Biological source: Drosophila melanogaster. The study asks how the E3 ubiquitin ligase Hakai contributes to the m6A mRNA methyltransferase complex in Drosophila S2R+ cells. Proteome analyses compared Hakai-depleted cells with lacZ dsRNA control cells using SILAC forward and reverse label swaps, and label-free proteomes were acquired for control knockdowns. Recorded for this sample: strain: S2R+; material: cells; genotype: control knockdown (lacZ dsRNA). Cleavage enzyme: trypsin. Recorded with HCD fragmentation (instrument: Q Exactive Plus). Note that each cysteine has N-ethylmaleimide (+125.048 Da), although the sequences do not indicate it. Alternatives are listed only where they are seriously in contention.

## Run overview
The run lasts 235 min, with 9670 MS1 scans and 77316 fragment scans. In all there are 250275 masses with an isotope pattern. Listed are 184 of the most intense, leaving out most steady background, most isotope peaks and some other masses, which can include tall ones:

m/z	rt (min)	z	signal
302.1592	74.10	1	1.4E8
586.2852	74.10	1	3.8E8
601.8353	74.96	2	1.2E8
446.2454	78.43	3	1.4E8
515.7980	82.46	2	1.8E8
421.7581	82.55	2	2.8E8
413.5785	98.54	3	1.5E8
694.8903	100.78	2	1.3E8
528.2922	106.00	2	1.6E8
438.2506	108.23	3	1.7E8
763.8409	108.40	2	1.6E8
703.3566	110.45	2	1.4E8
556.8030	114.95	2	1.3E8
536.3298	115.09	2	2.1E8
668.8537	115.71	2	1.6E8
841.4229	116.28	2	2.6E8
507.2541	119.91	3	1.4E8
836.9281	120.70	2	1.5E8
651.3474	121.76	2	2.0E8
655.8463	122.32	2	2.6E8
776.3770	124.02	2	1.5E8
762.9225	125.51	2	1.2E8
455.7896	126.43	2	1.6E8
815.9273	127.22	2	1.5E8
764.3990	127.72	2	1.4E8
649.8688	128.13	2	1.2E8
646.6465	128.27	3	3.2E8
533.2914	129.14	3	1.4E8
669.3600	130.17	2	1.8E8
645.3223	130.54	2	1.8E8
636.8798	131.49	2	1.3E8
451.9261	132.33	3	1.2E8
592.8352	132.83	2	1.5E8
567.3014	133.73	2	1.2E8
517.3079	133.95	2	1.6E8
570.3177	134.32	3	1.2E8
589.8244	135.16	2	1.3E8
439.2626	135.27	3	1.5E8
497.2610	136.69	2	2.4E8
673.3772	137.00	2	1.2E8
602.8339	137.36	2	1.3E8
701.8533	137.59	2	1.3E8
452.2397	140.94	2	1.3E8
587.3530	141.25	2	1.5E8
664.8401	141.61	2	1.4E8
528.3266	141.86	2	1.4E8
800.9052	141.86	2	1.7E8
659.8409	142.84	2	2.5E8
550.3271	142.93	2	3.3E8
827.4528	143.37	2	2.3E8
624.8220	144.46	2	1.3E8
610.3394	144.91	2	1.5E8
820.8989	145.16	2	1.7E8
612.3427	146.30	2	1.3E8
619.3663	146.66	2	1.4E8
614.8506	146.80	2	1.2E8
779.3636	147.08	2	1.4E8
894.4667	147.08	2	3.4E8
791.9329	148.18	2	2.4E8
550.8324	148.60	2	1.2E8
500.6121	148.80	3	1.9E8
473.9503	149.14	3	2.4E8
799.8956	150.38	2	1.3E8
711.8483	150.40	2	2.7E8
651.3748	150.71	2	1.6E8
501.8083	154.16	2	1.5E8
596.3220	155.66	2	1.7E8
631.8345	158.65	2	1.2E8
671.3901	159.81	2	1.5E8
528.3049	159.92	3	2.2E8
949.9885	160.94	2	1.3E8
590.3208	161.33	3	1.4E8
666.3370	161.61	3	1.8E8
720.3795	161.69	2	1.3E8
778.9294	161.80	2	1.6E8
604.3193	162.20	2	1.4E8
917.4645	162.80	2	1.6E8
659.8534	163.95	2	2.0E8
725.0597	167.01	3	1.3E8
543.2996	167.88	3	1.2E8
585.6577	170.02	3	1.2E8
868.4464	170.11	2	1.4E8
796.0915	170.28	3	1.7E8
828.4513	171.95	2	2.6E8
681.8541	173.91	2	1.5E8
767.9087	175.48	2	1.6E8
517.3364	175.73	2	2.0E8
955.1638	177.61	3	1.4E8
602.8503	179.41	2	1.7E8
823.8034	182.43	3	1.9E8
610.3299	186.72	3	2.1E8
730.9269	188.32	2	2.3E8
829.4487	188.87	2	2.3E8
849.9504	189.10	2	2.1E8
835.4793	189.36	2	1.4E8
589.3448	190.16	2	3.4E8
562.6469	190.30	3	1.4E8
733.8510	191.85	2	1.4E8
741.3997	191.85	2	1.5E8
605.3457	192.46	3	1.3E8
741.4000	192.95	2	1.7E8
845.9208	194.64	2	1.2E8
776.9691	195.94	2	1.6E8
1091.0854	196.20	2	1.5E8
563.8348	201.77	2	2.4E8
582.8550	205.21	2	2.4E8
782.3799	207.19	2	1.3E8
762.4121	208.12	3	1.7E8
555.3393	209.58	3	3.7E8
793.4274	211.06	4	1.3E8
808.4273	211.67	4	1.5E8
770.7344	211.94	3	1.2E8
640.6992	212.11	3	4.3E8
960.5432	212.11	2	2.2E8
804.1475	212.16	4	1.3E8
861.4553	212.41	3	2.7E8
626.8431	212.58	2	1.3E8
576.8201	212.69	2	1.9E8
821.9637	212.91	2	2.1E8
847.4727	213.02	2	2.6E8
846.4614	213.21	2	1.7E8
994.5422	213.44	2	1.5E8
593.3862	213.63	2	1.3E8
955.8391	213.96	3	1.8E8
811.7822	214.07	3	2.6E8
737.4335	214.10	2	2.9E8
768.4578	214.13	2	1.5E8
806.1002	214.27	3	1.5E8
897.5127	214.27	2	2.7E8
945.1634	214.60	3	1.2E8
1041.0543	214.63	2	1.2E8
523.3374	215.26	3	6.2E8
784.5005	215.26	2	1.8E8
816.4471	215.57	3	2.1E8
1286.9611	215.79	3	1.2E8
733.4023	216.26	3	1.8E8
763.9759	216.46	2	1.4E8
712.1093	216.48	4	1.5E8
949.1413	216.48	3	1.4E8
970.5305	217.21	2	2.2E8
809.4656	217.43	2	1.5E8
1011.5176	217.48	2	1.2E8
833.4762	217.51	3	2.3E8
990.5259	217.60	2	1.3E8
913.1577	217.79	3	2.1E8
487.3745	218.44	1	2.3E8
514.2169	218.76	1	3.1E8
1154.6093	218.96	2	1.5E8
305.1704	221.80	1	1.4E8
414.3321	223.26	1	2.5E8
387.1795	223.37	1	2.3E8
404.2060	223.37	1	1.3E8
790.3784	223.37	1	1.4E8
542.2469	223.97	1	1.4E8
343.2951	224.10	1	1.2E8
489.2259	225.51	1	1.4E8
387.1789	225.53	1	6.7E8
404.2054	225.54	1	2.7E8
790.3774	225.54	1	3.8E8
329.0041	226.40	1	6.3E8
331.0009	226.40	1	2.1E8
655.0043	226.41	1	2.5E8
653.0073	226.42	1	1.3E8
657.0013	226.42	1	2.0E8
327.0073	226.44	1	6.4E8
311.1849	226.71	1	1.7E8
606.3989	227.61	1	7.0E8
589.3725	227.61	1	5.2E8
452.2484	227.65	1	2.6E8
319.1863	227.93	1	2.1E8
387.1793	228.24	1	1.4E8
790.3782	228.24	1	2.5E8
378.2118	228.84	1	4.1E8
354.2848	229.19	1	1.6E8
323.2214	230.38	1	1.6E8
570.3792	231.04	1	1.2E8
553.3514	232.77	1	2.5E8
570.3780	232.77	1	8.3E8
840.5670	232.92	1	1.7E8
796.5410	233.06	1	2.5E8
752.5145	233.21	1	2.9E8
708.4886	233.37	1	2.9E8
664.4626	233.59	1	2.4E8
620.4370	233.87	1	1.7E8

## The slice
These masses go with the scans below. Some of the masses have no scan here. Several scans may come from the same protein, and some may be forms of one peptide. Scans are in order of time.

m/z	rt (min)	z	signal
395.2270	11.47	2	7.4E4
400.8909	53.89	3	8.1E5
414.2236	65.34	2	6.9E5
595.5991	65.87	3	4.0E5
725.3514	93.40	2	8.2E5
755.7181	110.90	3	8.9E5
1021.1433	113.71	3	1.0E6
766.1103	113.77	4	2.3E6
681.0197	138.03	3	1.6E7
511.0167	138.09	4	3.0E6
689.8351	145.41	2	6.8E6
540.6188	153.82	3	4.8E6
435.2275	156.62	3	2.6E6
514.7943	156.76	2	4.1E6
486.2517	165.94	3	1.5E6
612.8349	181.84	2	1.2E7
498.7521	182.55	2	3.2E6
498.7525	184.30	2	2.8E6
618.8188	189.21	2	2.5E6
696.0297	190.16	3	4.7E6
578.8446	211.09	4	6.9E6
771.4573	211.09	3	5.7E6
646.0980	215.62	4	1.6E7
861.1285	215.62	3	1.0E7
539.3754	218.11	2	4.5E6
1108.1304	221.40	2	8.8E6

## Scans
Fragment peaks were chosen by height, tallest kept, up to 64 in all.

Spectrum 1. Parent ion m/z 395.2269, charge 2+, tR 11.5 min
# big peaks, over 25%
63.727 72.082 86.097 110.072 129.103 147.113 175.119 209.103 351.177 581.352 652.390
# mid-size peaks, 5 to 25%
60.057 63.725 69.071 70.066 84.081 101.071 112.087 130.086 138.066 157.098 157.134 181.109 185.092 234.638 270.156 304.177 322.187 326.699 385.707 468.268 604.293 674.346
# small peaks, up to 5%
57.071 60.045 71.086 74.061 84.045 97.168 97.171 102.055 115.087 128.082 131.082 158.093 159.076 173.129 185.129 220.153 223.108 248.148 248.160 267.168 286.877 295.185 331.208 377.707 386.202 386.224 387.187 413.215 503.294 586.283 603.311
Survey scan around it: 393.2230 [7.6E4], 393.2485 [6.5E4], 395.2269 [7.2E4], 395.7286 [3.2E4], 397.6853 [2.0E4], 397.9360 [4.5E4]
Peaks accounted for: 72.082 [V immonium]; 86.097 [L/I immonium]; 110.072 [H immonium]; 112.087 [R-NH3 immonium]; 129.103 [internal-GV-CO]; 157.098 [internal-GV]; 157.134 [internal-AL-CO]; 158.093 [y(1)-NH3]; 175.119 [y(1)]; 181.109 [a(2)]; 185.129 [internal-AL]; 209.103 [b(2)]; 234.638 [y(4) 2+]; 304.177 [b(3)-H2O]; 322.187 [b(3)]; 326.699 [y(6) 2+]; 331.208 [y(3)]; 386.224 [prec-H2O 2+]; 468.268 [y(4)]; 581.352 [y(5)]; 652.390 [y(6)]
Peptide call: HALHGVR (almost certain, 99%)
Source protein: Acinus, isoform A (Acn, Q9VJ12)

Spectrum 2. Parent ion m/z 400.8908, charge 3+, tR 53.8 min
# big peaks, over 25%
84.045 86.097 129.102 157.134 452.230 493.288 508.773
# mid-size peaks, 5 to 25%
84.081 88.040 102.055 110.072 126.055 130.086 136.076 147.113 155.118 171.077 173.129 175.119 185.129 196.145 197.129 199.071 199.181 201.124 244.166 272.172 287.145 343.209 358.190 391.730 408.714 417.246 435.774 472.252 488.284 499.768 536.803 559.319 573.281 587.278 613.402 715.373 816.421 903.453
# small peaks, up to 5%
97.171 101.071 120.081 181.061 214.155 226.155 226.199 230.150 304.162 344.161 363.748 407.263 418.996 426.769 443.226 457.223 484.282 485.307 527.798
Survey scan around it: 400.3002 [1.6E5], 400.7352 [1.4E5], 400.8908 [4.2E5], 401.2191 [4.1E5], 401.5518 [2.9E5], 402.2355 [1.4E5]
Peaks accounted for: 84.045 [E-H2O immonium]; 84.081 [K-NH3 immonium]; 86.097 [L/I immonium]; 88.040 [D immonium]; 102.055 [E immonium]; 157.134 [a(2)]; 173.129 [internal-LS-CO]; 175.119 [y(1)]; 185.129 [b(2)]; 201.124 [internal-LS]; 230.150 [internal-TK]; 272.172 [y(2)]; 343.209 [y(3)]; 358.190 [y(6) 2+]; 408.714 [y(7) 2+]; 443.226 [y(8)-H2O 2+]; 452.230 [y(8) 2+]; 472.252 [y(4)]; 499.768 [y(9)-H2O 2+]; 508.773 [y(9) 2+]; 587.278 [y(5)]; 715.373 [y(6)]; 816.421 [y(7)]; 903.453 [y(8)]
Peptide call: AILSTKDEAPR (almost certain, 99%)
Source protein: Acinus, isoform A (Acn, Q9VJ12)

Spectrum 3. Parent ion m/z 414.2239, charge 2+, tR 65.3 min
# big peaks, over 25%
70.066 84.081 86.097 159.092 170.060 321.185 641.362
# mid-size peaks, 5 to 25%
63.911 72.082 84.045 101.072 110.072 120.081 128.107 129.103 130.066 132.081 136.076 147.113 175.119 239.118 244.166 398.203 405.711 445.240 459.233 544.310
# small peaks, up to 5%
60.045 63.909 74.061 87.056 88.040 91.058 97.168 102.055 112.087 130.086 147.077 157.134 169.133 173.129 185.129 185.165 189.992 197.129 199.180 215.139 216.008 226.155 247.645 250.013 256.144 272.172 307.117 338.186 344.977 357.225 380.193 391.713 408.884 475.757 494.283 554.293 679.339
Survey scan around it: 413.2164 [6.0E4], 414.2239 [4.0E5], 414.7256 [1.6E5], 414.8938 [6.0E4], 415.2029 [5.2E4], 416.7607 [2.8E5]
Peaks accounted for: 60.045 [S immonium]; 70.066 [P immonium]; 72.082 [V immonium]; 84.081 [K-NH3 immonium]; 87.056 [N immonium]; 129.103 [y(1)-H2O]; 130.086 [y(1)-NH3]; 147.113 [y(1)]; 159.092 [W immonium]; 226.155 [y(2)-H2O]; 244.166 [y(2)]; 256.144 [a(2)]; 321.185 [y(6) 2+]; 398.203 [internal-PVSN]; 405.711 [prec-NH3 2+]; 445.240 [y(4)]; 544.310 [y(5)]; 641.362 [y(6)]
Peptide call: WPVSNPK (almost certain, 99%)
Source protein: Acinus, isoform A (Acn, Q9VJ12)

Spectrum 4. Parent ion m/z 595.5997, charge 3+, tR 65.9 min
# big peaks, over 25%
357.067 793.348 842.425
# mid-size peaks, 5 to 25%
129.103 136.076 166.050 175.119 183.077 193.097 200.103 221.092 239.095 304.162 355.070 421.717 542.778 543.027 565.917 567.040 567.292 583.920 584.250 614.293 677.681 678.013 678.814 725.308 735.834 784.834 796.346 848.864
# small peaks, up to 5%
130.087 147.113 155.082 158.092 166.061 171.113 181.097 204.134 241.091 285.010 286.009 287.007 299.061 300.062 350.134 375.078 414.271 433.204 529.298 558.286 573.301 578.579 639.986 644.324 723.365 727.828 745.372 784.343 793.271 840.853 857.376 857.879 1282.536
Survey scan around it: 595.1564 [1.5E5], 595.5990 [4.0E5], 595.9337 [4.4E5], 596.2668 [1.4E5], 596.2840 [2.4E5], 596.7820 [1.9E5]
Peaks accounted for: 136.076 [Y immonium]; 158.092 [y(1)-NH3]; 175.119 [y(1)]; 183.077 [b(2)-NH3]; 200.103 [b(2)]; 304.162 [y(2)]; 433.204 [y(3)]; 614.293 [y(9) 2+]; 678.814 [y(10) 2+]; 725.308 [y(5)]; 735.834 [y(11) 2+]; 784.343 [y(12)-H2O 2+]; 784.834 [y(12)-NH3 2+]; 793.348 [y(12) 2+]; 796.346 [y(6)]; 848.864 [y(13)-NH3 2+]; 857.376 [y(13) 2+]; 857.879 [y(13) 2+ M+1]
Peptide call: AQDNERFQAEYEER (almost certain, 99%)
Source protein: LD36341p (Smg5, Q9V414)
Probably co-isolated: GYEPTDDPVAK, charge 2, m/z 596.28; its peaks: 147.113 [y(1)]; 221.092 [b(2)]; 350.134 [b(3)]; 414.271 [y(4)]; 529.298 [y(5)]; 644.324 [y(6)]; 745.372 [y(7)]; 842.425 [y(8)]

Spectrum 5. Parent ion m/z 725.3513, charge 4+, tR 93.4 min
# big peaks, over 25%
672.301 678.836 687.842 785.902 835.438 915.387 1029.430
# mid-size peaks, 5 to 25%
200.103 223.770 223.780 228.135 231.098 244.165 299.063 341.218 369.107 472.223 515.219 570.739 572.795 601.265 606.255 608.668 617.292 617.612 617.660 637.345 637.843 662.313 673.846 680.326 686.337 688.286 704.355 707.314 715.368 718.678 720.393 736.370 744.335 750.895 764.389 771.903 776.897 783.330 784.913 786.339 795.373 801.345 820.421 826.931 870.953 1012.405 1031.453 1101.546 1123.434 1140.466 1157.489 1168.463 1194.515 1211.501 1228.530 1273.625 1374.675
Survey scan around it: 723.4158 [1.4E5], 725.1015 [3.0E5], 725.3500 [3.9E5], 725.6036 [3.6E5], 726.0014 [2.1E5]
Peaks accounted for: 200.103 [internal-AQ]; 231.098 [internal-TE]; 244.165 [y(2)]; 472.223 [y(3)]; 515.219 [y(8) 2+]; 570.739 [y(9)-NH3 2+]; 572.795 [b(10) 2+]; 601.265 [y(4)]; 606.255 [y(10)-NH3 2+]; 672.301 [y(5)]; 678.836 [b(12)-H2O 2+]; 687.842 [b(12) 2+]; 736.370 [b(13) 2+]; 776.897 [b(14)-H2O 2+]; 783.330 [y(6)-H2O]; 785.902 [b(14) 2+]; 801.345 [y(6)]; 835.438 [b(15) 2+]; 870.953 [b(16) 2+]; 915.387 [y(7)]; 1012.405 [y(8)-NH3]; 1029.430 [y(8)]; 1140.466 [y(9)-NH3]; 1157.489 [y(9)]; 1211.501 [y(10)-NH3]; 1228.530 [y(10)]; 1273.625 [b(11)]; 1374.675 [b(12)]
Peptide call: KVSENEKTEVETPVVAQNNEAECPK with an M+1 precursor (almost certain, 99%)
Source protein: Acinus, isoform A (Acn, Q9VJ12)

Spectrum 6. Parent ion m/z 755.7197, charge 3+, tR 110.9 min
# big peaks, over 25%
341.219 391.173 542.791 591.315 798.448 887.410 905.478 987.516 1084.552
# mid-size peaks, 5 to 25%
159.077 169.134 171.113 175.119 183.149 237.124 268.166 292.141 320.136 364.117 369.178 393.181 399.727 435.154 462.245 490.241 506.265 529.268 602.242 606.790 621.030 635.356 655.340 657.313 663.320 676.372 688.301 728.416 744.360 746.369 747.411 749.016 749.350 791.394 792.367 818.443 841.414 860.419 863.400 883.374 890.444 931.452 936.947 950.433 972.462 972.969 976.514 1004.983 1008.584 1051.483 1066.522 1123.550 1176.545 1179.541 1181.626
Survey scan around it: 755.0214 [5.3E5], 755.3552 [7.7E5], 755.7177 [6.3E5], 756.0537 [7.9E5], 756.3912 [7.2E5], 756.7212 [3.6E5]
Peaks accounted for: 159.077 [b(2)]; 171.113 [y(3) 2+]; 268.166 [internal-PVA]; 341.219 [y(3)]; 542.791 [y(10) 2+]; 591.315 [y(11) 2+]; 602.242 [b(6)]; 676.372 [y(13) 2+]; 791.394 [y(7)]; 987.516 [y(9)]; 1066.522 [b(11)-H2O]; 1181.626 [y(11)]
Peptide call: SAEDAQSKPVAPPPVSFSEPPK (highly likely, 90%)
Source protein: LD36341p (Smg5, Q9V414)

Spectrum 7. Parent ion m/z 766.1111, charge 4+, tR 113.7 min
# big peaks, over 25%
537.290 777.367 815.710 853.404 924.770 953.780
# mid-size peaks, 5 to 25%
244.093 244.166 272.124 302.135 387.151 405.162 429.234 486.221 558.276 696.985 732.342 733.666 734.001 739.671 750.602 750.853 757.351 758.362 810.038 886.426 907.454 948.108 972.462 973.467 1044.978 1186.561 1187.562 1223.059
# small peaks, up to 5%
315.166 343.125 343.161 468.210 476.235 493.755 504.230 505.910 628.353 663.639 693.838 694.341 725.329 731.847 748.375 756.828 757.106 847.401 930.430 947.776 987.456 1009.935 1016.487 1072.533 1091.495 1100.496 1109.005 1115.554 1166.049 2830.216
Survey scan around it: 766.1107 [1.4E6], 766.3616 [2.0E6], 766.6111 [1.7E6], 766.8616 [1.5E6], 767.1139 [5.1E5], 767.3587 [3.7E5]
Peaks accounted for: 272.124 [b(3)-H2O]; 302.135 [internal-SDV]; 387.151 [b(4)-H2O]; 405.162 [b(4)]; 429.234 [y(8) 2+]; 476.235 [a(5)]; 486.221 [b(5)-H2O]; 493.755 [y(9) 2+]; 504.230 [b(5)]; 505.910 [y(13) 3+]; 558.276 [y(10) 2+]; 628.353 [y(5)]; 693.838 [y(12) 2+]; 694.341 [y(12) 2+ M+1]; 696.985 [y(18) 3+]; 732.342 [b(7)]; 739.671 [y(19) 3+]; 758.362 [y(13) 2+]; 777.367 [y(20) 3+]; 815.710 [y(21) 3+]; 853.404 [y(22) 3+]; 886.426 [y(23) 3+]; 924.770 [y(24) 3+]; 953.780 [y(25) 3+]; 987.456 [y(26) 3+]; 1044.978 [y(18) 2+]; 1100.496 [y(19)-NH3 2+]; 1109.005 [y(19) 2+]; 1115.554 [y(10)]; 1223.059 [y(21) 2+]
Peptide call: TTSDVLDIQTEEVDERDEEASAPAERR (almost certain, 99%)
Source protein: Acinus, isoform A (Acn, Q9VJ12)

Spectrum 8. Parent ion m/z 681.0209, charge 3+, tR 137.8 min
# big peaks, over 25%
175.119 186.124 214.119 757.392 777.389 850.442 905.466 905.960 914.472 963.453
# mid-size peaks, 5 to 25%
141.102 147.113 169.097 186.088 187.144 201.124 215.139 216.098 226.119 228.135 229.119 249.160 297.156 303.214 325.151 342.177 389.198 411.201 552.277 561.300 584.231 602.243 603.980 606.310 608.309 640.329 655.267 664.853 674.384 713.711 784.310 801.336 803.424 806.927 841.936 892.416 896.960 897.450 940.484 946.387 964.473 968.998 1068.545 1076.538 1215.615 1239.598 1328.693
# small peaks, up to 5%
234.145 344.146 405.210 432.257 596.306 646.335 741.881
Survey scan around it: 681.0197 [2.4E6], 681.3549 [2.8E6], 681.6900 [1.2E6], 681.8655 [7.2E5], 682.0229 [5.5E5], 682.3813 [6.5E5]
Peaks accounted for: 175.119 [y(1)]; 186.088 [internal-GQ]; 186.124 [a(2)]; 214.119 [b(2)]; 216.098 [internal-QS]; 228.135 [internal-VQ]; 303.214 [y(2)]; 325.151 [b(3)-NH3]; 342.177 [b(3)]; 411.201 [b(4)-H2O]; 432.257 [y(3)]; 561.300 [y(4)]; 608.309 [y(9) 2+]; 664.853 [y(10) 2+]; 674.384 [y(5)]; 757.392 [y(12) 2+]; 803.424 [y(6)]; 806.927 [y(13) 2+]; 841.936 [y(14)-NH3 2+]; 850.442 [y(14) 2+]; 905.466 [y(15)-H2O 2+]; 905.960 [y(15)-NH3 2+]; 914.472 [y(15) 2+]; 940.484 [y(7)]; 1068.545 [y(8)]; 1215.615 [y(9)]; 1328.693 [y(10)]
Peptide call: NVQSVGQLFQHEIEEKR (almost certain, 99%)
Source protein: LD36341p (Smg5, Q9V414)

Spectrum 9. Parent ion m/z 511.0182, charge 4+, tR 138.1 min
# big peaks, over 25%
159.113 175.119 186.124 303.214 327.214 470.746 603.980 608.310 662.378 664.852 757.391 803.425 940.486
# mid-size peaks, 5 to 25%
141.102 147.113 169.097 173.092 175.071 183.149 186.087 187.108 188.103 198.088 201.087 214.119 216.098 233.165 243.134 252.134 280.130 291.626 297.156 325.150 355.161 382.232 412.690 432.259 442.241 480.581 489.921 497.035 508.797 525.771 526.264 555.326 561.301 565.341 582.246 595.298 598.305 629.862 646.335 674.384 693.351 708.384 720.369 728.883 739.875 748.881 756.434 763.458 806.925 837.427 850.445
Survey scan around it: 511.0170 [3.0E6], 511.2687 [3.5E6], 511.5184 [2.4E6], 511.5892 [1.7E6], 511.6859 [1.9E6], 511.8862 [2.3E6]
The same neutral mass as scan 8, in a different charge state and at about the same time. The peaks in common include scan 8's y(5), y(6), y(7), y(9) 2+, y(10) 2+, y(12) 2+, y(13) 2+ and y(14) 2+.
Peaks accounted for: 159.113 [internal-SV-CO]; 169.097 [internal-SV-H2O]; 175.119 [y(1)]; 186.087 [internal-GQ]; 186.124 [a(2)]; 187.108 [internal-SV]; 188.103 [internal-QS-CO]; 198.088 [internal-QS-H2O]; 214.119 [b(2)]; 216.098 [internal-QS]; 243.134 [internal-EI]; 303.214 [y(2)]; 325.150 [b(3)-NH3]; 432.259 [y(3)]; 470.746 [y(7) 2+]; 525.771 [y(8)-H2O 2+]; 526.264 [y(8)-NH3 2+]; 561.301 [y(4)]; 608.310 [y(9) 2+]; 664.852 [y(10) 2+]; 674.384 [y(5)]; 720.369 [y(11)-NH3 2+]; 728.883 [y(11) 2+]; 748.881 [y(12)-NH3 2+]; 757.391 [y(12) 2+]; 803.425 [y(6)]; 806.925 [y(13) 2+]; 850.445 [y(14) 2+]; 940.486 [y(7)]
Peptide call: NVQSVGQLFQHEIEEKR (almost certain, 99%)
Source protein: LD36341p (Smg5, Q9V414)

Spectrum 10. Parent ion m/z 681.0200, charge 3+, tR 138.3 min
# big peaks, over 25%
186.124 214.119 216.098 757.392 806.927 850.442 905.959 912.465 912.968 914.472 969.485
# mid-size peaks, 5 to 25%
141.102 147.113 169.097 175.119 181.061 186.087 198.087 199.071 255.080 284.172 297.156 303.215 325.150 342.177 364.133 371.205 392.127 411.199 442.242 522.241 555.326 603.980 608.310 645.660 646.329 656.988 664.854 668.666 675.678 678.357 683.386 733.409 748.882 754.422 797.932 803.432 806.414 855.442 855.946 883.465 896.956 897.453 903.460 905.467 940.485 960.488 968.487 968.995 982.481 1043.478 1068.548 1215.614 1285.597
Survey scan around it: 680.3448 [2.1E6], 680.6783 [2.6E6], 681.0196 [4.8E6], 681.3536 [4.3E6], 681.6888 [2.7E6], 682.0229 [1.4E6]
Same precursor as scan 8 and at about the same time. Recurring here: scan 8's y(8), y(9), y(9) 2+, y(10) 2+, y(12) 2+, y(13) 2+, y(14) 2+ and y(15) 2+.
Peaks accounted for: 175.119 [y(1)]; 186.087 [internal-GQ]; 186.124 [a(2)]; 214.119 [b(2)]; 303.215 [y(2)]; 325.150 [b(3)-NH3]; 342.177 [b(3)]; 411.199 [b(4)-H2O]; 608.310 [y(9) 2+]; 664.854 [y(10) 2+]; 748.882 [y(12)-NH3 2+]; 757.392 [y(12) 2+]; 803.432 [y(6)]; 806.927 [y(13) 2+]; 850.442 [y(14) 2+]; 905.467 [y(15)-H2O 2+]; 905.959 [y(15)-NH3 2+]; 914.472 [y(15) 2+]; 940.485 [y(7)]; 1068.548 [y(8)]; 1215.614 [y(9)]
Peptide call: NVQSVGQLFQHEIEEKR (almost certain, 99%)
Source protein: LD36341p (Smg5, Q9V414)
Probably co-isolated: SQNDELRAEIEAQIASHK, charge 3, m/z 680.34; its peaks: 147.113 [y(1)]; 216.098 [b(2)]; 284.172 [y(2)]; 371.205 [y(3)]; 442.242 [y(4)]; 555.326 [y(5)]; 683.386 [y(6)]; 754.422 [y(7)]; 883.465 [y(8)]; 1043.478 [b(9)]; 1285.597 [b(11)]

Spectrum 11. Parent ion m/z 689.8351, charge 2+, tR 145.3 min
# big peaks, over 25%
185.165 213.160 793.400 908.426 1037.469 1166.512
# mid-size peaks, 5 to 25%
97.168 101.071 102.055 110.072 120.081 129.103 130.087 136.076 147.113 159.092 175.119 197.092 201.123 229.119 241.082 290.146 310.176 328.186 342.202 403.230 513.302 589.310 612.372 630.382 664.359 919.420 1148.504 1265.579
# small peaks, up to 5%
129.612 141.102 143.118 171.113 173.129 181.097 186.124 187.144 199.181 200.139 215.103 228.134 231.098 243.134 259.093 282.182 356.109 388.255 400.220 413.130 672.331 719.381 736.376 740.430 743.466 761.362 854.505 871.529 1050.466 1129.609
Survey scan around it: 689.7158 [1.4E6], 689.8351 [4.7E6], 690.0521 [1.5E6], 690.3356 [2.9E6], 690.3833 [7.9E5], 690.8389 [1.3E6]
Peaks accounted for: 102.055 [E immonium]; 120.081 [F immonium]; 159.092 [W immonium]; 175.119 [y(1)]; 185.165 [a(2)]; 201.123 [internal-VE-CO]; 213.160 [b(2)]; 229.119 [internal-VE]; 231.098 [internal-EE-CO]; 241.082 [internal-EE-H2O]; 259.093 [internal-EE]; 290.146 [y(2)]; 342.202 [b(3)]; 403.230 [y(3)]; 589.310 [y(4)]; 736.376 [y(5)]; 793.400 [y(6)]; 908.426 [y(7)]; 1037.469 [y(8)]; 1148.504 [y(9)-H2O]; 1166.512 [y(9)]; 1265.579 [y(10)]
Peptide call: IVEEDGFWIDR (almost certain, 99%)
Source protein: Acinus, isoform A (Acn, Q9VJ12)

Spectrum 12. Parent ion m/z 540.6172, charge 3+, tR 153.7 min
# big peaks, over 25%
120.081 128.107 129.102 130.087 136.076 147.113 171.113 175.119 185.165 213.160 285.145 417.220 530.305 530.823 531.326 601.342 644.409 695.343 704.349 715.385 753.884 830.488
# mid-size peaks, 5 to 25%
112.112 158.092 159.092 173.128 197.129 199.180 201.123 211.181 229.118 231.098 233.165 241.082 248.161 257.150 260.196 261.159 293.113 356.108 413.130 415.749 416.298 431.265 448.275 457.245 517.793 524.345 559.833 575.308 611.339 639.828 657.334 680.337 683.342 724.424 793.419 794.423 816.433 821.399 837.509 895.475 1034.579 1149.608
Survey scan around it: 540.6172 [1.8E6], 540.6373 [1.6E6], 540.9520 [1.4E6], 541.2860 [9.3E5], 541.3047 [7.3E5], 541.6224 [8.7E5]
Compared with scan 11, this peptide measures about 241.17 Da heavier. Shared peaks include scan 11's b(2). Shifted by that mass: scan 11's y(1) to 416.298 (y(3) here), y(2) to 531.326 (y(4) here), y(3) to 644.409 (y(5) here), y(4) to 830.488 (y(6) here), y(6) to 1034.579 (y(8) here).
Peaks accounted for: 120.081 [F immonium]; 129.102 [y(1)-H2O]; 130.087 [y(1)-NH3]; 147.113 [y(1)]; 159.092 [W immonium]; 185.165 [a(2)]; 201.123 [internal-VE-CO]; 213.160 [b(2)]; 229.118 [internal-VE]; 260.196 [y(2)]; 415.749 [y(6) 2+]; 416.298 [y(3)]; 517.793 [y(8) 2+]; 531.326 [y(4)]; 575.308 [y(9) 2+]; 639.828 [y(10) 2+]; 644.409 [y(5)]; 695.343 [y(11)-H2O 2+]; 704.349 [y(11) 2+]; 753.884 [y(12) 2+]; 830.488 [y(6)]; 1034.579 [y(8)]; 1149.608 [y(9)]
Peptide call: IVEEDGFWIDRIK (almost certain, 99%)
Source protein: Acinus, isoform A (Acn, Q9VJ12)

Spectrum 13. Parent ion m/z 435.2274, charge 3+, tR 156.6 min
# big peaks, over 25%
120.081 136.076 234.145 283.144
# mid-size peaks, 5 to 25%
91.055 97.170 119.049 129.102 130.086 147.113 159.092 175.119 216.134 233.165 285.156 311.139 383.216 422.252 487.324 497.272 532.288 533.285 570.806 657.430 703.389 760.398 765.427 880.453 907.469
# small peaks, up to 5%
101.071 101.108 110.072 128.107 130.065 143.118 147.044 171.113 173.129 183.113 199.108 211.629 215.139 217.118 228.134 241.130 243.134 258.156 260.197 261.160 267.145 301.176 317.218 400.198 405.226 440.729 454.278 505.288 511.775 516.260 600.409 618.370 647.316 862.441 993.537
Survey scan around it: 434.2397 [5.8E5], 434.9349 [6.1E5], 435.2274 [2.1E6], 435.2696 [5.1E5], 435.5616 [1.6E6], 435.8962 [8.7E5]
Peaks accounted for: 101.108 [K immonium]; 120.081 [F immonium]; 129.102 [y(1)-H2O]; 130.086 [y(1)-NH3]; 136.076 [Y immonium]; 147.113 [y(1)]; 216.134 [y(2)-H2O]; 217.118 [y(2)-NH3]; 233.165 [internal-FL-CO]; 234.145 [y(2)]; 261.160 [internal-FL]; 283.144 [a(2)]; 311.139 [b(2)]; 383.216 [y(6) 2+]; 440.729 [y(7) 2+]; 497.272 [y(8) 2+]; 532.288 [internal-LDFR]; 570.806 [y(9) 2+]; 765.427 [y(6)]; 862.441 [y(7)-H2O]; 880.453 [y(7)]; 993.537 [y(8)]
Peptide call: YFLDFRIDSK (almost certain, 99%)
Source protein: LD36341p (Smg5, Q9V414)

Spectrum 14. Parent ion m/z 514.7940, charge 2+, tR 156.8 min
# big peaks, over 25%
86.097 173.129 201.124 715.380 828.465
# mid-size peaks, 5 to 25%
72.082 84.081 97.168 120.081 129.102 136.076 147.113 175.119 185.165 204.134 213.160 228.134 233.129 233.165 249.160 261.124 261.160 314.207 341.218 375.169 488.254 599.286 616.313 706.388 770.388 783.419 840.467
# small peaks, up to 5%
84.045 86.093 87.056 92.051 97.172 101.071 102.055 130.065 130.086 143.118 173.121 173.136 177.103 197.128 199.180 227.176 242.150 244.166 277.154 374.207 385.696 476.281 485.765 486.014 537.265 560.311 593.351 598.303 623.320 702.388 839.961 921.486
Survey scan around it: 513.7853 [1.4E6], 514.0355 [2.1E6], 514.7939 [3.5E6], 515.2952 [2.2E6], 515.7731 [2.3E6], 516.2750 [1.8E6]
Peaks accounted for: 72.082 [V immonium]; 84.045 [Q-NH3 immonium]; 84.081 [K-NH3 immonium]; 86.097 [L/I immonium]; 101.071 [Q immonium]; 129.102 [y(1)-H2O]; 130.086 [y(1)-NH3]; 147.113 [y(1)]; 173.129 [a(2)]; 185.165 [internal-LV-CO]; 199.180 [internal-LL-CO]; 201.124 [b(2)]; 213.160 [internal-LV]; 227.176 [internal-LL]; 228.134 [internal-VQ]; 242.150 [internal-QL]; 314.207 [b(3)]; 341.218 [internal-LVQ]; 375.169 [y(2)]; 488.254 [y(3)]; 598.303 [y(4)-H2O]; 599.286 [y(4)-NH3]; 616.313 [y(4)]; 715.380 [y(5)]; 828.465 [y(6)]
Peptide call: SLLVQLCK (almost certain, 99%)
Source protein: LD36341p (Smg5, Q9V414)

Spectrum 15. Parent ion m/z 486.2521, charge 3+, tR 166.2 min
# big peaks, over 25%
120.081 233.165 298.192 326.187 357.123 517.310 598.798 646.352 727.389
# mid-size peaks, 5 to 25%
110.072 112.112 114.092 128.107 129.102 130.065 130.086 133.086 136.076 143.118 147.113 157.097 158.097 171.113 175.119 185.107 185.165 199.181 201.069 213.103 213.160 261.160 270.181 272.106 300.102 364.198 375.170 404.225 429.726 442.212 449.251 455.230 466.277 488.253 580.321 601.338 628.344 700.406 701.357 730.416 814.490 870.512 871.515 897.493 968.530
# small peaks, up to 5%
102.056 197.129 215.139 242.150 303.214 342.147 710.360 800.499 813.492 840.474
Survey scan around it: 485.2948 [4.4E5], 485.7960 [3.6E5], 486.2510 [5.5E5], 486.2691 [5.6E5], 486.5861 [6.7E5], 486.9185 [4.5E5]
Peaks accounted for: 120.081 [F immonium]; 136.076 [Y immonium]; 175.119 [y(1)]; 233.165 [a(2)]; 242.150 [internal-AGI]; 261.160 [b(2)]; 303.214 [y(2)]; 357.123 [internal-CAG]; 364.198 [y(5) 2+]; 449.251 [y(7) 2+]; 466.277 [y(3)]; 580.321 [y(4)]; 598.798 [y(9) 2+]; 710.360 [y(5)-NH3]; 727.389 [y(5)]; 840.474 [y(6)]; 897.493 [y(7)]; 968.530 [y(8)]
Peptide call: FLCAGIFNYKR (almost certain, 99%)
Source protein: LD36341p (Smg5, Q9V414)
Probably co-isolated: VGLVLLCK, charge 2, m/z 485.29; its peaks: 147.113 [y(1)]; 157.097 [b(2)]; 270.181 [b(3)]; 375.170 [y(2)]; 488.253 [y(3)]; 601.338 [y(4)]; 700.406 [y(5)]; 813.492 [y(6)]; 870.512 [y(7)]

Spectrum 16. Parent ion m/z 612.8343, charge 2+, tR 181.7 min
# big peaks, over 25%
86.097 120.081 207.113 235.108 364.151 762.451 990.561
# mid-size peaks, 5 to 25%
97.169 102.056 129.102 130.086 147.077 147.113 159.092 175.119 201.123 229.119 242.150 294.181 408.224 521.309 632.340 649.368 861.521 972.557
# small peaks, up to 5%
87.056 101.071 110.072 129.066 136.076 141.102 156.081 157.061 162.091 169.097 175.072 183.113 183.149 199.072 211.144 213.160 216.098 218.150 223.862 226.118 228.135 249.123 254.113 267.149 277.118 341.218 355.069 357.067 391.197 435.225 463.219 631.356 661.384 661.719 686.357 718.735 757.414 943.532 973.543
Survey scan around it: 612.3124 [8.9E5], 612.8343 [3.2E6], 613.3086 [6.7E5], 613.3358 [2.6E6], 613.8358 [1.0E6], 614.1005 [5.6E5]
Peaks accounted for: 86.097 [L/I immonium]; 87.056 [N immonium]; 101.071 [Q immonium]; 102.056 [E immonium]; 120.081 [F immonium]; 129.102 [y(1)-H2O]; 130.086 [y(1)-NH3]; 147.113 [y(1)]; 201.123 [internal-EV-CO]; 207.113 [a(2)]; 213.160 [internal-VL]; 228.135 [internal-LN]; 229.119 [internal-EV]; 235.108 [b(2)]; 242.150 [internal-LQ]; 249.123 [internal-FE-CO]; 277.118 [internal-FE]; 294.181 [y(2)]; 341.218 [internal-VLQ]; 364.151 [b(3)]; 391.197 [y(3)-NH3]; 408.224 [y(3)]; 435.225 [a(4)]; 463.219 [b(4)]; 521.309 [y(4)]; 632.340 [y(5)-NH3]; 649.368 [y(5)]; 686.357 [b(6)-H2O]; 762.451 [y(6)]; 861.521 [y(7)]; 972.557 [y(8)-H2O]; 973.543 [y(8)-NH3]; 990.561 [y(8)]
Peptide call: SFEVLQLNFK (almost certain, 99%)
Source protein: LD36341p (Smg5, Q9V414)

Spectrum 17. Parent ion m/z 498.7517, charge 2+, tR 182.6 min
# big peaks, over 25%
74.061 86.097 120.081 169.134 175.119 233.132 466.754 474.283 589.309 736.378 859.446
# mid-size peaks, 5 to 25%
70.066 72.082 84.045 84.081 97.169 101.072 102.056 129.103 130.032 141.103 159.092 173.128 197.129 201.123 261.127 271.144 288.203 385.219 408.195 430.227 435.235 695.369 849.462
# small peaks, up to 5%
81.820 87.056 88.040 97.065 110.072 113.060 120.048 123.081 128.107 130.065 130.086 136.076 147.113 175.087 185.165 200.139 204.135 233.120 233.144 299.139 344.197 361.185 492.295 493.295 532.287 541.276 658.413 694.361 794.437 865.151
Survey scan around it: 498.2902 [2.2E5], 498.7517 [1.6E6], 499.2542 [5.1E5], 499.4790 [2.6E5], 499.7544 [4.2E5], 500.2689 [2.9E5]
Peaks accounted for: 86.097 [L/I immonium]; 88.040 [D immonium]; 120.048 [a(1)]; 120.081 [F immonium]; 159.092 [W immonium]; 175.119 [y(1)]; 197.129 [b(2)-CH4SO]; 233.132 [a(2)]; 261.127 [b(2)]; 288.203 [y(2)]; 344.197 [b(3)-CH4SO]; 408.195 [b(3)]; 466.754 [prec-CH4SO 2+]; 474.283 [y(3)]; 589.309 [y(4)]; 736.378 [y(5)]; 849.462 [y(6)]
Peptide call: M[Oxidation]LFDWLR (almost certain, 99%)
Source protein: LD36341p (Smg5, Q9V414)

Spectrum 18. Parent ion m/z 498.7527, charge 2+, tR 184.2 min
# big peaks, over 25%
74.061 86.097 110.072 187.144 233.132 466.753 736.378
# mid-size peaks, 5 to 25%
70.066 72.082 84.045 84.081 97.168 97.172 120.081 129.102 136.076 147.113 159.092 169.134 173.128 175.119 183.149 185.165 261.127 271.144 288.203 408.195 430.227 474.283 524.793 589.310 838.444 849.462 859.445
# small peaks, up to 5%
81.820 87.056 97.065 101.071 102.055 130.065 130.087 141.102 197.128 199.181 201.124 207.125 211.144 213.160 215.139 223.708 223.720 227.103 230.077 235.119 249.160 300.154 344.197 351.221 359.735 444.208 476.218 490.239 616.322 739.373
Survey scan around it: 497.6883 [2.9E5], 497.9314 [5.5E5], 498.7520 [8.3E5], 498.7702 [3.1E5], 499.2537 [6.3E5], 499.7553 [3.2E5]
Same precursor as scan 17, but 2 min later. The peaks in common include scan 17's b(2), b(3), y(1), y(2), y(3), y(4), y(5) and y(6).
Peaks accounted for: 86.097 [L/I immonium]; 120.081 [F immonium]; 159.092 [W immonium]; 175.119 [y(1)]; 197.128 [b(2)-CH4SO]; 233.132 [a(2)]; 261.127 [b(2)]; 288.203 [y(2)]; 344.197 [b(3)-CH4SO]; 408.195 [b(3)]; 466.753 [prec-CH4SO 2+]; 474.283 [y(3)]; 490.239 [prec-NH3 2+]; 589.310 [y(4)]; 736.378 [y(5)]; 849.462 [y(6)]
Peptide call: M[Oxidation]LFDWLR (almost certain, 99%)
Source protein: LD36341p (Smg5, Q9V414)

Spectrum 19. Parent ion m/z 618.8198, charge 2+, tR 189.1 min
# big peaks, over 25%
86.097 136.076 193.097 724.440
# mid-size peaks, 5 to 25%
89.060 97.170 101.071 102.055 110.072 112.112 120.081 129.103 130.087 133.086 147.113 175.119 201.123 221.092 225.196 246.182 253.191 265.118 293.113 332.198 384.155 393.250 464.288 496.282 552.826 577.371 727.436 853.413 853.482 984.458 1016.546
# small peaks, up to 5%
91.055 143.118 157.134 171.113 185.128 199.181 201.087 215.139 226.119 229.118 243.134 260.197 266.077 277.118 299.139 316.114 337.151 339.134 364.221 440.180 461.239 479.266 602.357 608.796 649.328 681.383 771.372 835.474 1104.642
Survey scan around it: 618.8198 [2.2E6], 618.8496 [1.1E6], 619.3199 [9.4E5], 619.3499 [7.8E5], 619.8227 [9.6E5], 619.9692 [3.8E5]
Peaks accounted for: 86.097 [L/I immonium]; 102.055 [E immonium]; 120.081 [F immonium]; 129.103 [y(1)-H2O]; 130.087 [y(1)-NH3]; 136.076 [Y immonium]; 147.113 [y(1)]; 157.134 [internal-IA-CO]; 185.128 [internal-IA]; 193.097 [a(2)]; 221.092 [b(2)]; 246.182 [y(2)]; 265.118 [internal-YE-CO]; 277.118 [internal-EF]; 293.113 [internal-YE]; 332.198 [internal-FIA]; 384.155 [b(3)]; 393.250 [y(3)]; 440.180 [internal-YEF]; 461.239 [internal-EFIA]; 464.288 [y(4)]; 479.266 [internal-FIAF]; 577.371 [y(5)]; 724.440 [y(6)]; 835.474 [y(7)-H2O]; 853.482 [y(7)]; 1016.546 [y(8)]
Peptide call: GYYEFIAFVK (almost certain, 99%)
Source protein: LD36341p (Smg5, Q9V414)

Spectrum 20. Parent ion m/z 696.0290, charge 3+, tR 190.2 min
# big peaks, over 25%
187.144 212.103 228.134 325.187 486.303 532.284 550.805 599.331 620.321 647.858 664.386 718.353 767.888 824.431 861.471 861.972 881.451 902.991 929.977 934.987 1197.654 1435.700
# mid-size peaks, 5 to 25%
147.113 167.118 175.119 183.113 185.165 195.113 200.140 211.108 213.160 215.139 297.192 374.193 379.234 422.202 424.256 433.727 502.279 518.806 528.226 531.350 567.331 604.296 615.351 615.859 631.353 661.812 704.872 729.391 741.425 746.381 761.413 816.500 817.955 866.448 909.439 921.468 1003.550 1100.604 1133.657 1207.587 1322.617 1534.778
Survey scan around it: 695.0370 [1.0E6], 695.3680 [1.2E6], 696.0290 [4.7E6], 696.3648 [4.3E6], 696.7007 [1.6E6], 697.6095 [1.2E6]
Peaks accounted for: 175.119 [y(1)]; 185.165 [internal-IV-CO]; 200.140 [a(2)]; 211.108 [b(2)-NH3]; 212.103 [internal-NP]; 213.160 [internal-IV]; 228.134 [b(2)]; 297.192 [a(3)]; 325.187 [b(3)]; 422.202 [b(4)-NH3]; 424.256 [internal-PNIV]; 433.727 [y(7) 2+]; 486.303 [y(4)]; 604.296 [y(9) 2+]; 615.351 [y(5)]; 620.321 [y(15) 3+]; 661.812 [y(10) 2+]; 718.353 [y(11) 2+]; 729.391 [y(6)]; 767.888 [y(12) 2+]; 824.431 [y(13) 2+]; 866.448 [y(7)]; 881.451 [y(14) 2+]; 921.468 [y(15)-NH3 2+]; 929.977 [y(15) 2+]; 1207.587 [y(9)]; 1322.617 [y(10)]; 1435.700 [y(11)]; 1534.778 [y(12)]
Peptide call: INPNIVIDCLHNEPTIR (almost certain, 99%)
Source protein: LD36341p (Smg5, Q9V414)
Probably co-isolated: TLM[Oxidation]SILRPFVYDVGAQTR, charge 3, m/z 695.04; its peaks: 215.139 [b(2)]; 532.284 [y(5)]; 631.353 [y(6)]; 746.381 [y(7)]; 909.439 [y(8)]

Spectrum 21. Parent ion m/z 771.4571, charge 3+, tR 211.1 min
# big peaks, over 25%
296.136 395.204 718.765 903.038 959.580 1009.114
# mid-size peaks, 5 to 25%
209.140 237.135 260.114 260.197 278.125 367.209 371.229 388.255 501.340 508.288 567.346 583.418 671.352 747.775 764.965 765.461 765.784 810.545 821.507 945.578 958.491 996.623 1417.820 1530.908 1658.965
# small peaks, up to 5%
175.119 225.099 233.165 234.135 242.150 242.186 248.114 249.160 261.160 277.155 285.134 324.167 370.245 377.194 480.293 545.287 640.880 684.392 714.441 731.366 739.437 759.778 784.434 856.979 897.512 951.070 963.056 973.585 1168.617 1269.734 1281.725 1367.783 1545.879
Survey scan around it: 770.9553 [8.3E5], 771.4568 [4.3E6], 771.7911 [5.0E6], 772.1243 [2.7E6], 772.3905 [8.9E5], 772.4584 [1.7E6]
Peaks accounted for: 209.140 [internal-HV-CO]; 225.099 [internal-SH]; 237.135 [internal-HV]; 242.150 [internal-LQ]; 242.186 [y(2)-H2O]; 249.160 [internal-LY-CO]; 260.197 [y(2)]; 277.155 [internal-LY]; 278.125 [b(3)-H2O]; 296.136 [b(3)]; 324.167 [internal-SHV]; 367.209 [a(4)]; 370.245 [y(3)-H2O]; 371.229 [y(3)-NH3]; 377.194 [b(4)-H2O]; 388.255 [y(3)]; 395.204 [b(4)]; 480.293 [a(5)]; 501.340 [y(4)]; 508.288 [b(5)]; 671.352 [b(6)]; 684.392 [b(12) 2+]; 714.441 [y(12) 2+]; 718.765 [y(18) 3+]; 747.775 [y(19) 3+]; 764.965 [y(13) 2+]; 765.461 [y(13) 2+ M+1]; 765.784 [prec-NH3 3+]; 784.434 [b(7)]; 821.507 [y(14) 2+]; 856.979 [b(15) 2+]; 897.512 [b(16)-H2O 2+]; 903.038 [y(15) 2+]; 945.578 [y(8)]; 951.070 [y(16)-NH3 2+]; 959.580 [y(16) 2+]; 963.056 [b(17) 2+]; 1009.114 [y(17) 2+]; 1367.783 [b(12)]
Peptide call: ASHVLYITNLVRPFTVLQLK (almost certain, 99%)
Source protein: Acinus, isoform A (Acn, Q9VJ12)

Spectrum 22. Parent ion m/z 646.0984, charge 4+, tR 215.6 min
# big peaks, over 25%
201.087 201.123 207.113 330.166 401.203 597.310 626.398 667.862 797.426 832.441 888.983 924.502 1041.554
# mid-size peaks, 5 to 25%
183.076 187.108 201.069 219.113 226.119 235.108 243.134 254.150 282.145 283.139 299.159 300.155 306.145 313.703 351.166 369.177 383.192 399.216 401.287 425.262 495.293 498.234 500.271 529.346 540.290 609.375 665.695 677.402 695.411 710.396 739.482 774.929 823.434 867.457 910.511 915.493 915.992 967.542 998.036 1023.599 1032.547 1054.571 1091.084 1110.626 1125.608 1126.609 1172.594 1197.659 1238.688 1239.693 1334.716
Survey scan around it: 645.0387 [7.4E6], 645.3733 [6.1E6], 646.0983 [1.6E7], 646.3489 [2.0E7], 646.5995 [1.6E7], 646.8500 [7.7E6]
Peaks accounted for: 183.076 [internal-EA-H2O]; 187.108 [internal-VS]; 201.087 [internal-EA]; 201.123 [b(2)]; 207.113 [internal-SF-CO]; 219.113 [internal-FA]; 235.108 [internal-SF]; 243.134 [internal-LE]; 282.145 [internal-EAV-H2O]; 299.159 [y(5) 2+]; 300.155 [internal-EAV]; 306.145 [internal-SFA]; 330.166 [b(3)]; 383.192 [b(4)-H2O]; 399.216 [y(7) 2+]; 401.203 [b(4)]; 425.262 [y(3)]; 500.271 [b(5)]; 540.290 [y(4)]; 597.310 [y(5)]; 665.695 [y(18) 3+]; 667.862 [y(12) 2+]; 710.396 [y(6)]; 774.929 [y(14) 2+]; 797.426 [y(7)]; 823.434 [y(15)-H2O 2+]; 832.441 [y(15) 2+]; 888.983 [y(16) 2+]; 910.511 [y(8)]; 915.493 [y(17)-H2O 2+]; 915.992 [y(17)-NH3 2+]; 924.502 [y(17) 2+]; 998.036 [y(18) 2+]; 1023.599 [y(9)]; 1032.547 [y(19)-H2O 2+]; 1041.554 [y(19) 2+]; 1091.084 [y(20) 2+]; 1110.626 [y(10)]; 1126.609 [y(21) 2+]; 1197.659 [y(11)]; 1334.716 [y(12)]
Peptide call: SLEAVSFALDTIHSSLLSLGDLHR (almost certain, 99%)
Source protein: LD36341p (Smg5, Q9V414)

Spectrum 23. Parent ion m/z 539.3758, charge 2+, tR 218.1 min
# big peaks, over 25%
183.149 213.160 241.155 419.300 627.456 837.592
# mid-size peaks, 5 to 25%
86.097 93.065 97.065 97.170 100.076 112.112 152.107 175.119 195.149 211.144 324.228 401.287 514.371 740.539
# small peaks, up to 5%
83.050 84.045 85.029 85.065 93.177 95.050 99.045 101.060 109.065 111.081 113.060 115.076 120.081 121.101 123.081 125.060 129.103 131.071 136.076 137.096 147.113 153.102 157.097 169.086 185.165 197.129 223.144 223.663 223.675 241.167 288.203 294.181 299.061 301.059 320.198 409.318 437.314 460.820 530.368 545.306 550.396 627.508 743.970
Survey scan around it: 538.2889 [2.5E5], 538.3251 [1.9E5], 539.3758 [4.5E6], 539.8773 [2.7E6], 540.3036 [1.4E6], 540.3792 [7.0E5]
Peaks accounted for: nothing assigned
Peptide call: unidentified

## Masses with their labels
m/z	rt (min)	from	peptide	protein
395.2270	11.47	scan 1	HALHGVR	Acn
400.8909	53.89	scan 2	AILSTKDEAPR	Acn
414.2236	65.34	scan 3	WPVSNPK	Acn
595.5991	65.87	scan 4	AQDNERFQAEYEER	Smg5
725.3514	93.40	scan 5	KVSENEKTEVETPVVAQNNEAECPK with an M+1 precursor	Acn
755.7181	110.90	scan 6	SAEDAQSKPVAPPPVSFSEPPK	Smg5
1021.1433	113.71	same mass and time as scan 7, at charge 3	TTSDVLDIQTEEVDERDEEASAPAERR	Acn
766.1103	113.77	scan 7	TTSDVLDIQTEEVDERDEEASAPAERR	Acn
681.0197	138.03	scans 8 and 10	NVQSVGQLFQHEIEEKR	Smg5
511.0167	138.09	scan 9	NVQSVGQLFQHEIEEKR	Smg5
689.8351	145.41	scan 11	IVEEDGFWIDR	Acn
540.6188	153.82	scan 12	IVEEDGFWIDRIK	Acn
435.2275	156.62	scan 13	YFLDFRIDSK	Smg5
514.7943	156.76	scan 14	SLLVQLCK	Smg5
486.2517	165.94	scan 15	FLCAGIFNYKR	Smg5
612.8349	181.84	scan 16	SFEVLQLNFK	Smg5
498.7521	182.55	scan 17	M[Oxidation]LFDWLR	Smg5
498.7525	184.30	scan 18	M[Oxidation]LFDWLR	Smg5
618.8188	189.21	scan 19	GYYEFIAFVK	Smg5
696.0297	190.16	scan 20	INPNIVIDCLHNEPTIR	Smg5
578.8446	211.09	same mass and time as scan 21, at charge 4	ASHVLYITNLVRPFTVLQLK	Acn
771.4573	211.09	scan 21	ASHVLYITNLVRPFTVLQLK	Acn
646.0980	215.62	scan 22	SLEAVSFALDTIHSSLLSLGDLHR	Smg5
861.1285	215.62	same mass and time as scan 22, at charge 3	SLEAVSFALDTIHSSLLSLGDLHR	Smg5
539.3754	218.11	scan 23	unassigned	-
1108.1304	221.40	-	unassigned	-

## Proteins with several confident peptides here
- Scans 1, 2, 3, 5, 7, 11, 12 and 21: 8 peptides of Acinus, isoform A (Acn, Q9VJ12). These scans cover residues 29-53, 208-234, 443-462, 471-483, 501-514 and 529-539 of its 739 residues.
- Scans 4, 6, 8, 9, 10, 13, 14, 15, 16, 17, 18, 19, 20 and 22: 11 peptides of LD36341p (Smg5, Q9V414). These scans cover residues 62-86, 108-117, 140-150, 198-231, 419-432, 653-684, 695-711 and 715-721 of its 1177 residues.